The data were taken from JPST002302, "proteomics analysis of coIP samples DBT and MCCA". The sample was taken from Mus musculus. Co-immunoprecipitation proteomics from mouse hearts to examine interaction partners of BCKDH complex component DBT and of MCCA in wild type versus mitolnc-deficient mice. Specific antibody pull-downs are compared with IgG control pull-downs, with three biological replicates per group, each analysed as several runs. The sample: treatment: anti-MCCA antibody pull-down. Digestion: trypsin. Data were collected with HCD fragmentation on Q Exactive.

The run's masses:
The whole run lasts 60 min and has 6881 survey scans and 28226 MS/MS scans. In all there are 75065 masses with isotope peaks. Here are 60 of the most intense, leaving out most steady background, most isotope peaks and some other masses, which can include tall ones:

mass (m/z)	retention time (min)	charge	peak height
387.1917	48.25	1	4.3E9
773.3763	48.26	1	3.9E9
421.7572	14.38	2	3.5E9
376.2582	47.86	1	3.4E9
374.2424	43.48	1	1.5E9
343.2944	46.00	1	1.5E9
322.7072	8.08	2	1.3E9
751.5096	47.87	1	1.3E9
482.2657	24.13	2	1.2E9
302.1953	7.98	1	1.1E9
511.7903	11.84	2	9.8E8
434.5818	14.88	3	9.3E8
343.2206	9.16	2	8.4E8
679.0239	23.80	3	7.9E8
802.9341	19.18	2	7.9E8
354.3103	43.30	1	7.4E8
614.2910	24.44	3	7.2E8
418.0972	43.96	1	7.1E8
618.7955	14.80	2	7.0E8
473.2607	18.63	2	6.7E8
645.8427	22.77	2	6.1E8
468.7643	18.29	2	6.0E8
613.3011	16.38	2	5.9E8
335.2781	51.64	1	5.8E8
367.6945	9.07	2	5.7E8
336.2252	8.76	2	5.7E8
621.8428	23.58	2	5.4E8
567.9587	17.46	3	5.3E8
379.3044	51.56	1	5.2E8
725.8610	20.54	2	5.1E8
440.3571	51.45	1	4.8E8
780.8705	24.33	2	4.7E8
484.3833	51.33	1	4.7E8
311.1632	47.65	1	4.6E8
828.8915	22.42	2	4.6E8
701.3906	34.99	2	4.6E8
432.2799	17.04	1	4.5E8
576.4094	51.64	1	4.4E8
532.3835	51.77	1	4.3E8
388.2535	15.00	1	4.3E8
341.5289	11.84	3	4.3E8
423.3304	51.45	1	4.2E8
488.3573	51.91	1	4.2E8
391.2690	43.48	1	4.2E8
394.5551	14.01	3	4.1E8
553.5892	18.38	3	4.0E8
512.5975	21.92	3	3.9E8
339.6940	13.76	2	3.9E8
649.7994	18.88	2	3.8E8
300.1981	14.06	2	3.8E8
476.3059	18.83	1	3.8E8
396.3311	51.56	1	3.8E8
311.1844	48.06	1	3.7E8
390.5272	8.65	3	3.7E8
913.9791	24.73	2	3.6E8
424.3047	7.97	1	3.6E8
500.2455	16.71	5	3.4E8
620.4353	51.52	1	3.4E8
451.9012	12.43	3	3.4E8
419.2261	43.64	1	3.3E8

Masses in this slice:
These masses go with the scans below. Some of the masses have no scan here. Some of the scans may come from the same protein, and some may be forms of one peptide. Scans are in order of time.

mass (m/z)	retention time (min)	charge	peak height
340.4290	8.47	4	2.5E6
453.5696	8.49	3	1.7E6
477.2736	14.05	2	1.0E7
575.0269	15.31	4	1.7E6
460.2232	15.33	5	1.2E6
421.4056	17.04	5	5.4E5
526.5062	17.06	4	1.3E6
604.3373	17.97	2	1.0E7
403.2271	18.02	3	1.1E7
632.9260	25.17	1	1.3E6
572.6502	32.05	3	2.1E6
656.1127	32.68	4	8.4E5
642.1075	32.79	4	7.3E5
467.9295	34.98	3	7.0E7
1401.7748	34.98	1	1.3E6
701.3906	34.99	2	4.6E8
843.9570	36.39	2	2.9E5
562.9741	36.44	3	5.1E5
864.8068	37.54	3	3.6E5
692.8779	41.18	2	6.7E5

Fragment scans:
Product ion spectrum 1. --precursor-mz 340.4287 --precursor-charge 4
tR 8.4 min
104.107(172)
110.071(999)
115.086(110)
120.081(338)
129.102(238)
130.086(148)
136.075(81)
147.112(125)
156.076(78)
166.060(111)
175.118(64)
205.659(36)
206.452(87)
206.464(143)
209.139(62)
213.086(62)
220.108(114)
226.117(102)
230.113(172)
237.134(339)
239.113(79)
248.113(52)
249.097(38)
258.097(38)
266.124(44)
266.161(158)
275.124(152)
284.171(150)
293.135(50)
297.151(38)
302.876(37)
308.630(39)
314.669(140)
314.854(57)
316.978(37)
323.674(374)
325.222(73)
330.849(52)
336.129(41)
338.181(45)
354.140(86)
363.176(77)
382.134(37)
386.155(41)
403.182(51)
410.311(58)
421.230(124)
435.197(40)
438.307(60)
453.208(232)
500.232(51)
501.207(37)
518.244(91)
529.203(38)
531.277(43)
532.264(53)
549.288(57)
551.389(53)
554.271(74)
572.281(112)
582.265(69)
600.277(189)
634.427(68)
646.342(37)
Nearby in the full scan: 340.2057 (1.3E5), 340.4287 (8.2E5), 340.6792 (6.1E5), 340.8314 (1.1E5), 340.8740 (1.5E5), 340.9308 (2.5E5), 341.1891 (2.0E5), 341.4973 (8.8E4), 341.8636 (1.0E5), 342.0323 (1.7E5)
Annotation:
147.112: y1 +K
284.171: y2 +H
421.230: y3 +H
549.288: y4 +Q
646.342: y5 +P
323.674: y5 2+
237.134: b2 +VH
338.181: b3 +T
453.208: b4 +D
600.277: b5 +F
129.102: y1-H2O
130.086: y1-NH3
266.161: y2-H2O
531.277: y4-H2O
532.264: y4-NH3
435.197: b4-H2O
582.265: b5-H2O
209.139: a2
572.281: a5
226.117: internal PQ
239.113: internal HT
266.124: internal QH
275.124: internal HH
336.129: internal HTD-H2O
354.140: internal HTD
363.176: internal PQH
403.182: internal QHH
500.232: internal PQHH
501.207: internal HTDF
110.071: immonium H
120.081: immonium F
ID: VHTDFIPQHHK (prob. 0.99)

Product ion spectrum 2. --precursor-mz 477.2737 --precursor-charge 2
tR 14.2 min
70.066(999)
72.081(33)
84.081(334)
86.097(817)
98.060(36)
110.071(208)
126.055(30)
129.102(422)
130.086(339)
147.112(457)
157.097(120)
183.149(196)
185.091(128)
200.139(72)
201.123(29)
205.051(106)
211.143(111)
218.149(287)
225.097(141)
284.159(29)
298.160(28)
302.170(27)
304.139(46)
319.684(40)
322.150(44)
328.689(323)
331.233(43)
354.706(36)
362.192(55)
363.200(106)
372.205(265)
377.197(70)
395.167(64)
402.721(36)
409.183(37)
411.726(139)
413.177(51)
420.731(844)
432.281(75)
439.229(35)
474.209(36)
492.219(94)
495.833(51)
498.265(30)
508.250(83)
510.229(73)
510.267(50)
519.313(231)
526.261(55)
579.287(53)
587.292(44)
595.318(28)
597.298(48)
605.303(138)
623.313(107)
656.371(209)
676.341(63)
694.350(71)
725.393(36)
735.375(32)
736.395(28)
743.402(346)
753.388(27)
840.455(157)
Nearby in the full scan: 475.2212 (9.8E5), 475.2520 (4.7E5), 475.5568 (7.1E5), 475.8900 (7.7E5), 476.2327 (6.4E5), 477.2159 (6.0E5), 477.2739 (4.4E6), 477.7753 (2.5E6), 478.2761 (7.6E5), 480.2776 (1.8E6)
Annotation:
147.112: y1 +K
218.149: y2 +A
331.233: y3 +I
432.281: y4 +T
519.313: y5 +S
656.371: y6 +H
328.689: y6 2+
743.402: y7 +S
372.205: y7 2+
840.455: y8 +P
420.731: y8 2+
211.143: b2 +LP
623.313: b6
736.395: b7 +I
129.102: y1-H2O
130.086: y1-NH3
200.139: y2-H2O
201.123: y2-NH3
319.684: y6-H2O 2+
725.393: y7-H2O
363.200: y7-H2O 2+
411.726: y8-H2O 2+
605.303: b6-H2O
183.149: a2
595.318: a6
157.097: internal PS-CO
185.091: internal PS
225.097: internal SH
284.159: internal STI-H2O
302.170: internal STI
304.139: internal PSH-H2O
322.150: internal PSH
409.183: internal PSHS
413.177: internal SHST
439.229: internal HSTI
510.229: internal PSHST
70.066: immonium P
84.081: immonium K-NH3
86.097: immonium L/I
110.071: immonium H
ID: LPSHSTIAK (prob. 0.99)

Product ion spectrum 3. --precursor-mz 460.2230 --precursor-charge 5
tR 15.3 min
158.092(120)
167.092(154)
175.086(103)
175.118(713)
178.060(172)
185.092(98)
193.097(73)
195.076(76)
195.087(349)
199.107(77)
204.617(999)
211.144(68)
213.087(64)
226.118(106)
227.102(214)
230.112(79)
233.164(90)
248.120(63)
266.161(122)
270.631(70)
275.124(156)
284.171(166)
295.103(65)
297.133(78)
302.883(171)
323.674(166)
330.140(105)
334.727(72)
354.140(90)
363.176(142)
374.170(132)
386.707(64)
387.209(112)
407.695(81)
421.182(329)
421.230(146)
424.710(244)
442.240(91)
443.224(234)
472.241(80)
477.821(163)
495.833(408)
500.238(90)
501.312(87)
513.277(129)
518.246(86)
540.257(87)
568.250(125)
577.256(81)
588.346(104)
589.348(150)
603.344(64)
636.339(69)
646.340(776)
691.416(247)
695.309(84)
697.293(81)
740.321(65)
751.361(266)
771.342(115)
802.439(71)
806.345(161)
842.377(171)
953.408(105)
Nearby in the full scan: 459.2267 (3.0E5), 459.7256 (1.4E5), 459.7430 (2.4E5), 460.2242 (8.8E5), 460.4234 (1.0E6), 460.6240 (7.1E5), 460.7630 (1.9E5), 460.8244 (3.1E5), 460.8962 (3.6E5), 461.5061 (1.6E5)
Against scan 1, this peptide measures about 938.39 Da heavier. Recurring here: that scan's y2, y3, y5 and y5 2+.
Annotation:
284.171: y2 +HK
421.230: y3 +H
646.340: y5 +PQ
323.674: y5 2+
195.087: b2 +GH
421.182: b4 +PE
568.250: b5 +F
697.293: b6 +E
266.161: y2-H2O
167.092: a2
540.257: a5
354.140: internal HTD
363.176: internal PQH
374.170: internal PEF
500.238: internal PQHH
ID: GHPEFEAGNVHTDFIPQHHK (prob. 0.90)

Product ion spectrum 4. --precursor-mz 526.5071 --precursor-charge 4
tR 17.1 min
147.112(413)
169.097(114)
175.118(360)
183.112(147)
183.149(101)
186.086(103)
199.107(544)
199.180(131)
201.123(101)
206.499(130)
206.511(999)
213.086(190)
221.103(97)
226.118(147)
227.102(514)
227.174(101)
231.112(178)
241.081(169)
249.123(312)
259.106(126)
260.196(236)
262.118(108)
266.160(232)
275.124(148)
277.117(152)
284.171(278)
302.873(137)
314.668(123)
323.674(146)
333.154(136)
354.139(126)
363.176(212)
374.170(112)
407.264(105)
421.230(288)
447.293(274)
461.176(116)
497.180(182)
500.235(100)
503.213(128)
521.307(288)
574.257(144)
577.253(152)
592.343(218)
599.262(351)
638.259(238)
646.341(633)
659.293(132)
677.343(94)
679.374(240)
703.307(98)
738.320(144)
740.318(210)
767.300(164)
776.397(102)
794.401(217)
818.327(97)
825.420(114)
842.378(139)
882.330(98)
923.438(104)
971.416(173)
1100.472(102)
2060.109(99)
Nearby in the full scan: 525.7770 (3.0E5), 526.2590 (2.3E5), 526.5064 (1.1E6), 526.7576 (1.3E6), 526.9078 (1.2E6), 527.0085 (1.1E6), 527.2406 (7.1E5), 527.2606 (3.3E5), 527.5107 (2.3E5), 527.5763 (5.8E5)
Relative to scan 3, the neutral mass is about 194.08 Da lighter. Recurring here: that scan's y2, y3, y5 and y5 2+. Moved by the same mass: scan 3's b4 to 227.102 (b2 here), b5 to 374.170 (b3 here), b6 to 503.213 (b4 here).
Annotation:
147.112: y1 +K
284.171: y2 +H
421.230: y3 +H
646.341: y5 +PQ
323.674: y5 2+
227.102: b2 +PE
374.170: b3 +F
503.213: b4 +E
599.262: b11 2+
266.160: y2-H2O
199.107: a2
354.139: internal HTD
363.176: internal PQH
500.235: internal PQHH
ID: PEFEAGNVHTDFIPQHHK (prob. 0.99)

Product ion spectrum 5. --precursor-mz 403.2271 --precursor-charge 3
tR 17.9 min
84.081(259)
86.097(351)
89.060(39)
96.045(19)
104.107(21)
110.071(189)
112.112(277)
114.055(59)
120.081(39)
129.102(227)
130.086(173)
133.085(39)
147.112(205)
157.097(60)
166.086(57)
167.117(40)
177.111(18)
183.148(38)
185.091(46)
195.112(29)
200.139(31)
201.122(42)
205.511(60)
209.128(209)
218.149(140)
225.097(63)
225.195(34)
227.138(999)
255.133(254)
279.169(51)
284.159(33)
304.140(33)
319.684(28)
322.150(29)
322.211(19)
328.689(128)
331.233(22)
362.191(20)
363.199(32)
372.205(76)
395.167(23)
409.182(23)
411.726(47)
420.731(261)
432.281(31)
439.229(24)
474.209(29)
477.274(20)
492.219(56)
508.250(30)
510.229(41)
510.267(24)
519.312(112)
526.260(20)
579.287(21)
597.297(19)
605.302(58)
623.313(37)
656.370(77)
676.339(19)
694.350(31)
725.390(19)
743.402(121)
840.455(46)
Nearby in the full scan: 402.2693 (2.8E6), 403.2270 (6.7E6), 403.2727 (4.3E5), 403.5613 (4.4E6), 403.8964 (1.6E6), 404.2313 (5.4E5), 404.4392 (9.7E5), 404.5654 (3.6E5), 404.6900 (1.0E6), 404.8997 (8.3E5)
Compared with scan 2, the neutral mass is about 254.13 Da heavier. Shared peaks include that scan's y4, y5, y6, y6 2+, y7, y7 2+, y8 and y8 2+.
Annotation:
147.112: y1 +K
218.149: y2 +A
331.233: y3 +I
432.281: y4 +T
519.312: y5 +S
656.370: y6 +H
328.689: y6 2+
743.402: y7 +S
372.205: y7 2+
840.455: y8 +P
420.731: y8 2+
477.274: y9 2+ +L
255.133: b2 +[Delta:H(2)C(2)]-DL
129.102: y1-H2O
130.086: y1-NH3
200.139: y2-H2O
201.122: y2-NH3
319.684: y6-H2O 2+
725.390: y7-H2O
363.199: y7-H2O 2+
411.726: y8-H2O 2+
114.055: a1
227.138: a2
157.097: internal PS-CO
185.091: internal PS
225.097: internal SH
304.140: internal PSH-H2O
322.150: internal PSH
409.182: internal PSHS
439.229: internal HSTI
510.229: internal PSHST
623.313: internal PSHSTI
84.081: immonium K-NH3
86.097: immonium L/I
110.071: immonium H
ID: [Delta:H(2)C(2)]-DLLPSHSTIAK (prob. 0.85)

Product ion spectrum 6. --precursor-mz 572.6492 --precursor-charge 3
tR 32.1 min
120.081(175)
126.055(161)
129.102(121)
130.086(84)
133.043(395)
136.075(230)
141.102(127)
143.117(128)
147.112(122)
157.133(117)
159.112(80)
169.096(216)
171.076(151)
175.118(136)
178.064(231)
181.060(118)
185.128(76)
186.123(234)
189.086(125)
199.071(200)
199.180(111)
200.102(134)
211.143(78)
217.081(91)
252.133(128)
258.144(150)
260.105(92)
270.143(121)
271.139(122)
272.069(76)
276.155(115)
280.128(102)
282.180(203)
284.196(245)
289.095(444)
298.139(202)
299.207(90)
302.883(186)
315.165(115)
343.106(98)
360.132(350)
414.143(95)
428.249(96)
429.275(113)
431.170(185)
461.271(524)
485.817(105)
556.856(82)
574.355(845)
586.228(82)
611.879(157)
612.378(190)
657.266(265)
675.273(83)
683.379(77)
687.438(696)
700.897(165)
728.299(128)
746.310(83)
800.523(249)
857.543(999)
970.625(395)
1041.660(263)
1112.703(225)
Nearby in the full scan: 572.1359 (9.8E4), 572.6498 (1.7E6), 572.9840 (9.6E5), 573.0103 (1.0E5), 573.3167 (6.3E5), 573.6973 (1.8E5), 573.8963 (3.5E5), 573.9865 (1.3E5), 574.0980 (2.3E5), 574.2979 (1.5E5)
Annotation:
147.112: y1 +K
276.155: y2 +E
461.271: y3 +K[Carbamidomethyl]
574.355: y4 +L
687.438: y5 +I
800.523: y6 +L
857.543: y7 +G
429.275: y7 2+
970.625: y8 +L
485.817: y8 2+
1041.660: y9 +A
1112.703: y10 +A
556.856: y10 2+
700.897: y12 2+ +C[Carbamidomethyl]Q
217.081: b2 +ES
675.273: b6
746.310: b7 +A
129.102: y1-H2O
130.086: y1-NH3
258.144: y2-H2O
611.879: y11-H2O 2+
199.071: b2-H2O
298.139: b3-H2O
586.228: b5-H2O
657.266: b6-H2O
728.299: b7-H2O
189.086: a2
157.133: internal AL-CO
185.128: internal AL
200.102: internal QA
260.105: internal VC[Carbamidomethyl]
271.139: internal QAA
284.196: internal LGL
289.095: internal C[Carbamidomethyl]Q
299.207: internal LK[Carbamidomethyl]
315.165: internal K[Carbamidomethyl]E
360.132: internal C[Carbamidomethyl]QA
428.249: internal LK[Carbamidomethyl]E
431.170: internal C[Carbamidomethyl]QAA
133.043: immonium C(cam)
612.378: y11-H2O 2+ isotope
ID: ESVC[Carbamidomethyl]QAALGLILK[Carbamidomethyl]EK (prob. 0.75)

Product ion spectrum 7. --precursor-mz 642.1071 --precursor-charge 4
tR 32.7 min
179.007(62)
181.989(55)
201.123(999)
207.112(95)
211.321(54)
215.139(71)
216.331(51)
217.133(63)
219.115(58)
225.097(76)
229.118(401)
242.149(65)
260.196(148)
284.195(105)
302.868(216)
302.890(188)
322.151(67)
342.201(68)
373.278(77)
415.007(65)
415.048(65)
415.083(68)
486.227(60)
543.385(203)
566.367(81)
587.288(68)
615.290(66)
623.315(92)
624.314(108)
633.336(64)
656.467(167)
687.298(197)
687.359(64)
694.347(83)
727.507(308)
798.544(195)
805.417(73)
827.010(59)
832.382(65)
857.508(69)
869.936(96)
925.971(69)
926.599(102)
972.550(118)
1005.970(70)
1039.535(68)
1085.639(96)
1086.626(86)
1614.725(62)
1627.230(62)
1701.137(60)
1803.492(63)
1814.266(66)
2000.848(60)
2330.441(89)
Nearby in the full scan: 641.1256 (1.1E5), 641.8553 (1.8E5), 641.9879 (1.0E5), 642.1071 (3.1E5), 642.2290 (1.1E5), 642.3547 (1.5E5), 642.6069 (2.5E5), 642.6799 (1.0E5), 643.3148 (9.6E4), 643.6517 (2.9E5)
Annotation:
260.196: y2 +LK
373.278: y3 +I
543.385: y5 +GL
656.467: y6 +L
727.507: y7 +A
798.544: y8 +A
926.599: y9 +Q
1086.626: y10 +C[Carbamidomethyl]
857.508: y16 2+
229.118: b2 +DL
342.201: b3 +L
201.123: a2
215.139: internal TI
225.097: internal SH
242.149: internal ALG
284.195: internal LGL
322.151: internal PSH
623.315: internal PSHSTI
624.314: internal PSHSTI isotope
ID: DLLPSHSTIAKESVC[Carbamidomethyl]QAALGLILK picked at isotope +1 (prob. 0.90)

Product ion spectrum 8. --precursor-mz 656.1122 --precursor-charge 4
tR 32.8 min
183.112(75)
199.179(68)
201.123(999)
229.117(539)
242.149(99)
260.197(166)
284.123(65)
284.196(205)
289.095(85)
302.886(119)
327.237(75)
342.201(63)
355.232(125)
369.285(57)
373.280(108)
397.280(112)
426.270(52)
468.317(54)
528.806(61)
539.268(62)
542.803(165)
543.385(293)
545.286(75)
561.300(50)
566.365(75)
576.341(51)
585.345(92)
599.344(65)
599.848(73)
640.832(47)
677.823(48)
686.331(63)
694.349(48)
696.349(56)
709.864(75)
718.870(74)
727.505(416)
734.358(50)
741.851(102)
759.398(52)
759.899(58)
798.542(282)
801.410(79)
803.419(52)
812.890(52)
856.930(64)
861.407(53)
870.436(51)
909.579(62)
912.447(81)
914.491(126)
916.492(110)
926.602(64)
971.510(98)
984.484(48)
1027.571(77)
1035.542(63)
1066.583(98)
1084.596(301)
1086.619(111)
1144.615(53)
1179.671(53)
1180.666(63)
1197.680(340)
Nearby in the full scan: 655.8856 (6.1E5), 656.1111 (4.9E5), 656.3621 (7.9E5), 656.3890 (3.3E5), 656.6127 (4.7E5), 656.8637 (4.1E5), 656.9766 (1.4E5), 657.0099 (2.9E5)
Annotation:
260.197: y2 +LK
373.280: y3 +I
543.385: y5 +GL
727.505: y7 +AL
798.542: y8 +A
926.602: y9 +Q
229.117: b2 +DL
342.201: b3 +L
1035.542: b10
718.870: b13 2+ +K[Carbamidomethyl]ES
912.447: b16 2+ +VC[Carbamidomethyl]Q
909.579: y9-NH3
709.864: b13-H2O 2+
759.398: b14-H2O 2+
201.123: a2
242.149: internal ALG
284.196: internal LGL
289.095: internal C[Carbamidomethyl]Q
355.232: internal ALGL
397.280: internal LGLI
759.899: b14-H2O 2+ isotope
ID: DLLPSHSTIAK[Carbamidomethyl]ESVC[Carbamidomethyl]QAALGLILK (prob. 0.35)

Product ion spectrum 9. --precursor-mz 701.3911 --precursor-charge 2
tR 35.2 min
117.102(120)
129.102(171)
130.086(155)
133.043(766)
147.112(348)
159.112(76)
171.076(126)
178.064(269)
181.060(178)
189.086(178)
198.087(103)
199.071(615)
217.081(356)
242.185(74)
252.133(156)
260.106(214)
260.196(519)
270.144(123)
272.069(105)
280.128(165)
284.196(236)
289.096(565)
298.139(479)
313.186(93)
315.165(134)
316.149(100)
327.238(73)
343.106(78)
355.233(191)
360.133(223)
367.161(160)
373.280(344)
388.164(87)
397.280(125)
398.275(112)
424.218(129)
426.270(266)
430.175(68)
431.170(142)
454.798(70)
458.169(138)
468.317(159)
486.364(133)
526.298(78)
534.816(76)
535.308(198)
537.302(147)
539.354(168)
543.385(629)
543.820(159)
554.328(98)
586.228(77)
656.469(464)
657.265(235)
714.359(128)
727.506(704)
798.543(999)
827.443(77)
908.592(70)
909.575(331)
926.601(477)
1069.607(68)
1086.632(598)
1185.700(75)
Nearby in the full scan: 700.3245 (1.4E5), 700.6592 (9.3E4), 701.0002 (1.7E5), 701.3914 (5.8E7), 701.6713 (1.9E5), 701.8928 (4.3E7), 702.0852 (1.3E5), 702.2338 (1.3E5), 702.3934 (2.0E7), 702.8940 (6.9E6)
Annotation:
147.112: y1 +K
260.196: y2 +L
373.280: y3 +I
486.364: y4 +L
543.385: y5 +G
656.469: y6 +L
727.506: y7 +A
798.543: y8 +A
926.601: y9 +Q
1086.632: y10 +C[Carbamidomethyl]
543.820: y10 2+
1185.700: y11 +V
217.081: b2 +ES
316.149: b3 +V
129.102: y1-H2O
130.086: y1-NH3
242.185: y2-H2O
909.575: y9-NH3
1069.607: y10-NH3
535.308: y10-NH3 2+
199.071: b2-H2O
298.139: b3-H2O
458.169: b4-H2O
586.228: b5-H2O
657.265: b6-H2O
189.086: a2
260.106: internal VC[Carbamidomethyl]
284.196: internal LGL
289.096: internal C[Carbamidomethyl]Q
313.186: internal AALG
355.233: internal ALGL
360.133: internal C[Carbamidomethyl]QA
388.164: internal VC[Carbamidomethyl]Q
397.280: internal LGLI
431.170: internal C[Carbamidomethyl]QAA
133.043: immonium C(cam)
ID: ESVC[Carbamidomethyl]QAALGLILK (prob. 0.99)

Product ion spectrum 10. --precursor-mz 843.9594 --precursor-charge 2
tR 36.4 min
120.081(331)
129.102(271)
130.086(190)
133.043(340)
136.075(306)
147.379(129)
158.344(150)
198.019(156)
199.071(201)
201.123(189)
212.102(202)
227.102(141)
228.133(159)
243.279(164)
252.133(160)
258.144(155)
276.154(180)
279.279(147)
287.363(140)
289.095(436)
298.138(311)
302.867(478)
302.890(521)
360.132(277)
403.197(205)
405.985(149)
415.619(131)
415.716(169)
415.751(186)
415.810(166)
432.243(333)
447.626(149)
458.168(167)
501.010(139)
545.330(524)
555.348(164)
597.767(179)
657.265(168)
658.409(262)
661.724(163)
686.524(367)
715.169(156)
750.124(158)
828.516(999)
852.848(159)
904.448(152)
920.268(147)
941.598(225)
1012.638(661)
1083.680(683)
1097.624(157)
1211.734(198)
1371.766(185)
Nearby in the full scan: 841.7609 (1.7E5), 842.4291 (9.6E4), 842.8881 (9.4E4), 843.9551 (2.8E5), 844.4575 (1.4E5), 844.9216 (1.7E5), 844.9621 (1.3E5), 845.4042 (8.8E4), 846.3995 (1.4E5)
Compared with scan 9, the neutral mass is about 285.14 Da heavier. Moved by the same mass: that scan's y1 to 432.243 (y3 here), y2 to 545.330 (y4 here), y3 to 658.409 (y5 here), y5 to 828.516 (y7 here), y6 to 941.598 (y8 here).
Annotation:
276.154: y2 +EK
432.243: y3 +K[Formyl]
545.330: y4 +L
658.409: y5 +I
828.516: y7 +GL
941.598: y8 +L
1012.638: y9 +A
1083.680: y10 +A
1211.734: y11 +Q
1371.766: y12 +C[Carbamidomethyl]
129.102: y1-H2O
130.086: y1-NH3
258.144: y2-H2O
199.071: b2-H2O
298.138: b3-H2O
458.168: b4-H2O
657.265: b6-H2O
289.095: internal C[Carbamidomethyl]Q
360.132: internal C[Carbamidomethyl]QA
133.043: immonium C(cam)
ID: ESVC[Carbamidomethyl]QAALGLILK[Formyl]EK (prob. 0.90)

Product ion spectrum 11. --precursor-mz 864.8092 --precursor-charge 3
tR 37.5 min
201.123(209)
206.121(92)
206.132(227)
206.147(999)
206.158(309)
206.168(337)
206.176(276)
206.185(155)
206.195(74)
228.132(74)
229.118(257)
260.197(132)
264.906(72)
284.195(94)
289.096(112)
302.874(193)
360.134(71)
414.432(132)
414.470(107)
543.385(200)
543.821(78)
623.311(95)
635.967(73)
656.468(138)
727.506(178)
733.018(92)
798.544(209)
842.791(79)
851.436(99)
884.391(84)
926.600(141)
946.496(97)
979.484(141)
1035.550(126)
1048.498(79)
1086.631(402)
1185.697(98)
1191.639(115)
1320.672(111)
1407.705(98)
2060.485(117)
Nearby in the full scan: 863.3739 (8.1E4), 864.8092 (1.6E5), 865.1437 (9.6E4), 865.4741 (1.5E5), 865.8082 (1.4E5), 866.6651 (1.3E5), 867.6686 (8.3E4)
Relative to scan 9, the neutral mass is about 1190.64 Da heavier. Recurring here: scan 9's y5, y6, y7, y8, y9, y10, y10 2+ and y11. Moved by the same mass: scan 9's b2 to 1407.705 (b13 here).
Annotation:
260.197: y2 +LK
543.385: y5 +GLI
656.468: y6 +L
727.506: y7 +A
798.544: y8 +A
926.600: y9 +Q
1086.631: y10 +C[Carbamidomethyl]
543.821: y10 2+
1185.697: y11 +V
229.118: b2 +DL
1035.550: b10
1191.639: b11 +K[Formyl]
1320.672: b12 +E
1407.705: b13 +S
946.496: b9-H2O
201.123: a2
284.195: internal LGL
360.134: internal C[Carbamidomethyl]QA
623.311: internal PSHSTI
ID: DLLPSHSTIAK[Formyl]ESVC[Carbamidomethyl]QAALGLILK (prob. 0.90)

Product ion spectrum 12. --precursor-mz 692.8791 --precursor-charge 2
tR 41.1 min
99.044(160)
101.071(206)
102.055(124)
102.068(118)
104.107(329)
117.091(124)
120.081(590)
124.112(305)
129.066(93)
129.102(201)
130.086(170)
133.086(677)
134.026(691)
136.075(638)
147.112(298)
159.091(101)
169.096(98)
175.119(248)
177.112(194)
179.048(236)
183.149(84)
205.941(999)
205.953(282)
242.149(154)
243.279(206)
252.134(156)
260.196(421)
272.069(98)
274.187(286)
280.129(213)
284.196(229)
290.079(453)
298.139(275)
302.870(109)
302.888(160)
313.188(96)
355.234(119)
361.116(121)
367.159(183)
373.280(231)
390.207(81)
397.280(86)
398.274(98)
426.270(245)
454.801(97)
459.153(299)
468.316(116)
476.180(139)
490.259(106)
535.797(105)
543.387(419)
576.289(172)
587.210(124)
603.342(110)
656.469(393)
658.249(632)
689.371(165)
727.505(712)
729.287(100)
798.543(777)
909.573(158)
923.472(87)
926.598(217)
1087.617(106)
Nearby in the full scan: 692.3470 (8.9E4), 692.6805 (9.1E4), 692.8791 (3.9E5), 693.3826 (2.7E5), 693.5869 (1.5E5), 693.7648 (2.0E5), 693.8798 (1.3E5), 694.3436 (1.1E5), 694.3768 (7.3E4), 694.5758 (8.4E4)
Compared with scan 9, the neutral mass is about 17.02 Da lighter. The peaks in common include that scan's y1, y2, y3, y5, y6, y7 and y8. Shifted by that mass: scan 9's y9 to 909.573.
Annotation:
147.112: y1 +K
260.196: y2 +L
373.280: y3 +I
543.387: y5 +GL
656.469: y6 +L
727.505: y7 +A
798.543: y8 +A
909.573: y9 +Q[Ammonia-loss]
476.180: b4
587.210: b5 +Q[Ammonia-loss]
658.249: b6 +A
729.287: b7 +A
129.102: y1-H2O
130.086: y1-NH3
298.139: b3-H2O
102.055: a1
242.149: internal ALG
284.196: internal LGL
313.188: internal AALG
355.234: internal ALGL
397.280: internal LGLI
ID: ESVC[Carbamidomethyl]Q[Ammonia-loss]AALGLILK (prob. 0.75)

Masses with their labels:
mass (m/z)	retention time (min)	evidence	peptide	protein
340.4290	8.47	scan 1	VHTDFIPQHHK	Mccc1
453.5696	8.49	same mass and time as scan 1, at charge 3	VHTDFIPQHHK	Mccc1
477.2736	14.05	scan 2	LPSHSTIAK	Mccc1
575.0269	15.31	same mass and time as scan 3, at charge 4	GHPEFEAGNVHTDFIPQHHK	Mccc1
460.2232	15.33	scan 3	GHPEFEAGNVHTDFIPQHHK	Mccc1
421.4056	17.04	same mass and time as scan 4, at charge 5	PEFEAGNVHTDFIPQHHK	Mccc1
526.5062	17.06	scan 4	PEFEAGNVHTDFIPQHHK	Mccc1
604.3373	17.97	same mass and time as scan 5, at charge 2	[Delta:H(2)C(2)]-DLLPSHSTIAK	Mccc1
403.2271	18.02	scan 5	[Delta:H(2)C(2)]-DLLPSHSTIAK	Mccc1
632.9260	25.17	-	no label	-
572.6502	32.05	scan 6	ESVC[Carbamidomethyl]QAALGLILK[Carbamidomethyl]EK (uncertain)	Mccc1, if the peptide is right
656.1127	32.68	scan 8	DLLPSHSTIAK[Carbamidomethyl]ESVC[Carbamidomethyl]QAALGLILK (only a guess)	Mccc1, if the peptide is right
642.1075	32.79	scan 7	DLLPSHSTIAKESVC[Carbamidomethyl]QAALGLILK picked at isotope +1	Mccc1
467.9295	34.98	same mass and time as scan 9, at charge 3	ESVC[Carbamidomethyl]QAALGLILK	Mccc1
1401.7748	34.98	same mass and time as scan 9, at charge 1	ESVC[Carbamidomethyl]QAALGLILK	Mccc1
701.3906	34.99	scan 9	ESVC[Carbamidomethyl]QAALGLILK	Mccc1
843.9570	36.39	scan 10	ESVC[Carbamidomethyl]QAALGLILK[Formyl]EK	Mccc1
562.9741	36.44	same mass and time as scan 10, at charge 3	ESVC[Carbamidomethyl]QAALGLILK[Formyl]EK	Mccc1
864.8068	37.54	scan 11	DLLPSHSTIAK[Formyl]ESVC[Carbamidomethyl]QAALGLILK	Mccc1
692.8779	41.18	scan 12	ESVC[Carbamidomethyl]Q[Ammonia-loss]AALGLILK (uncertain)	Mccc1, if the peptide is right

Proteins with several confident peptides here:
- Scans 1, 2, 3, 4, 5, 7, 9, 10 and 11: 8 peptides of Methylcrotonoyl-CoA carboxylase subunit alpha, mitochondrial (Mccc1, Q99MR8). These scans cover residues 471-516 of its 717 residues. Scans 6, 8 and 12 may belong here too.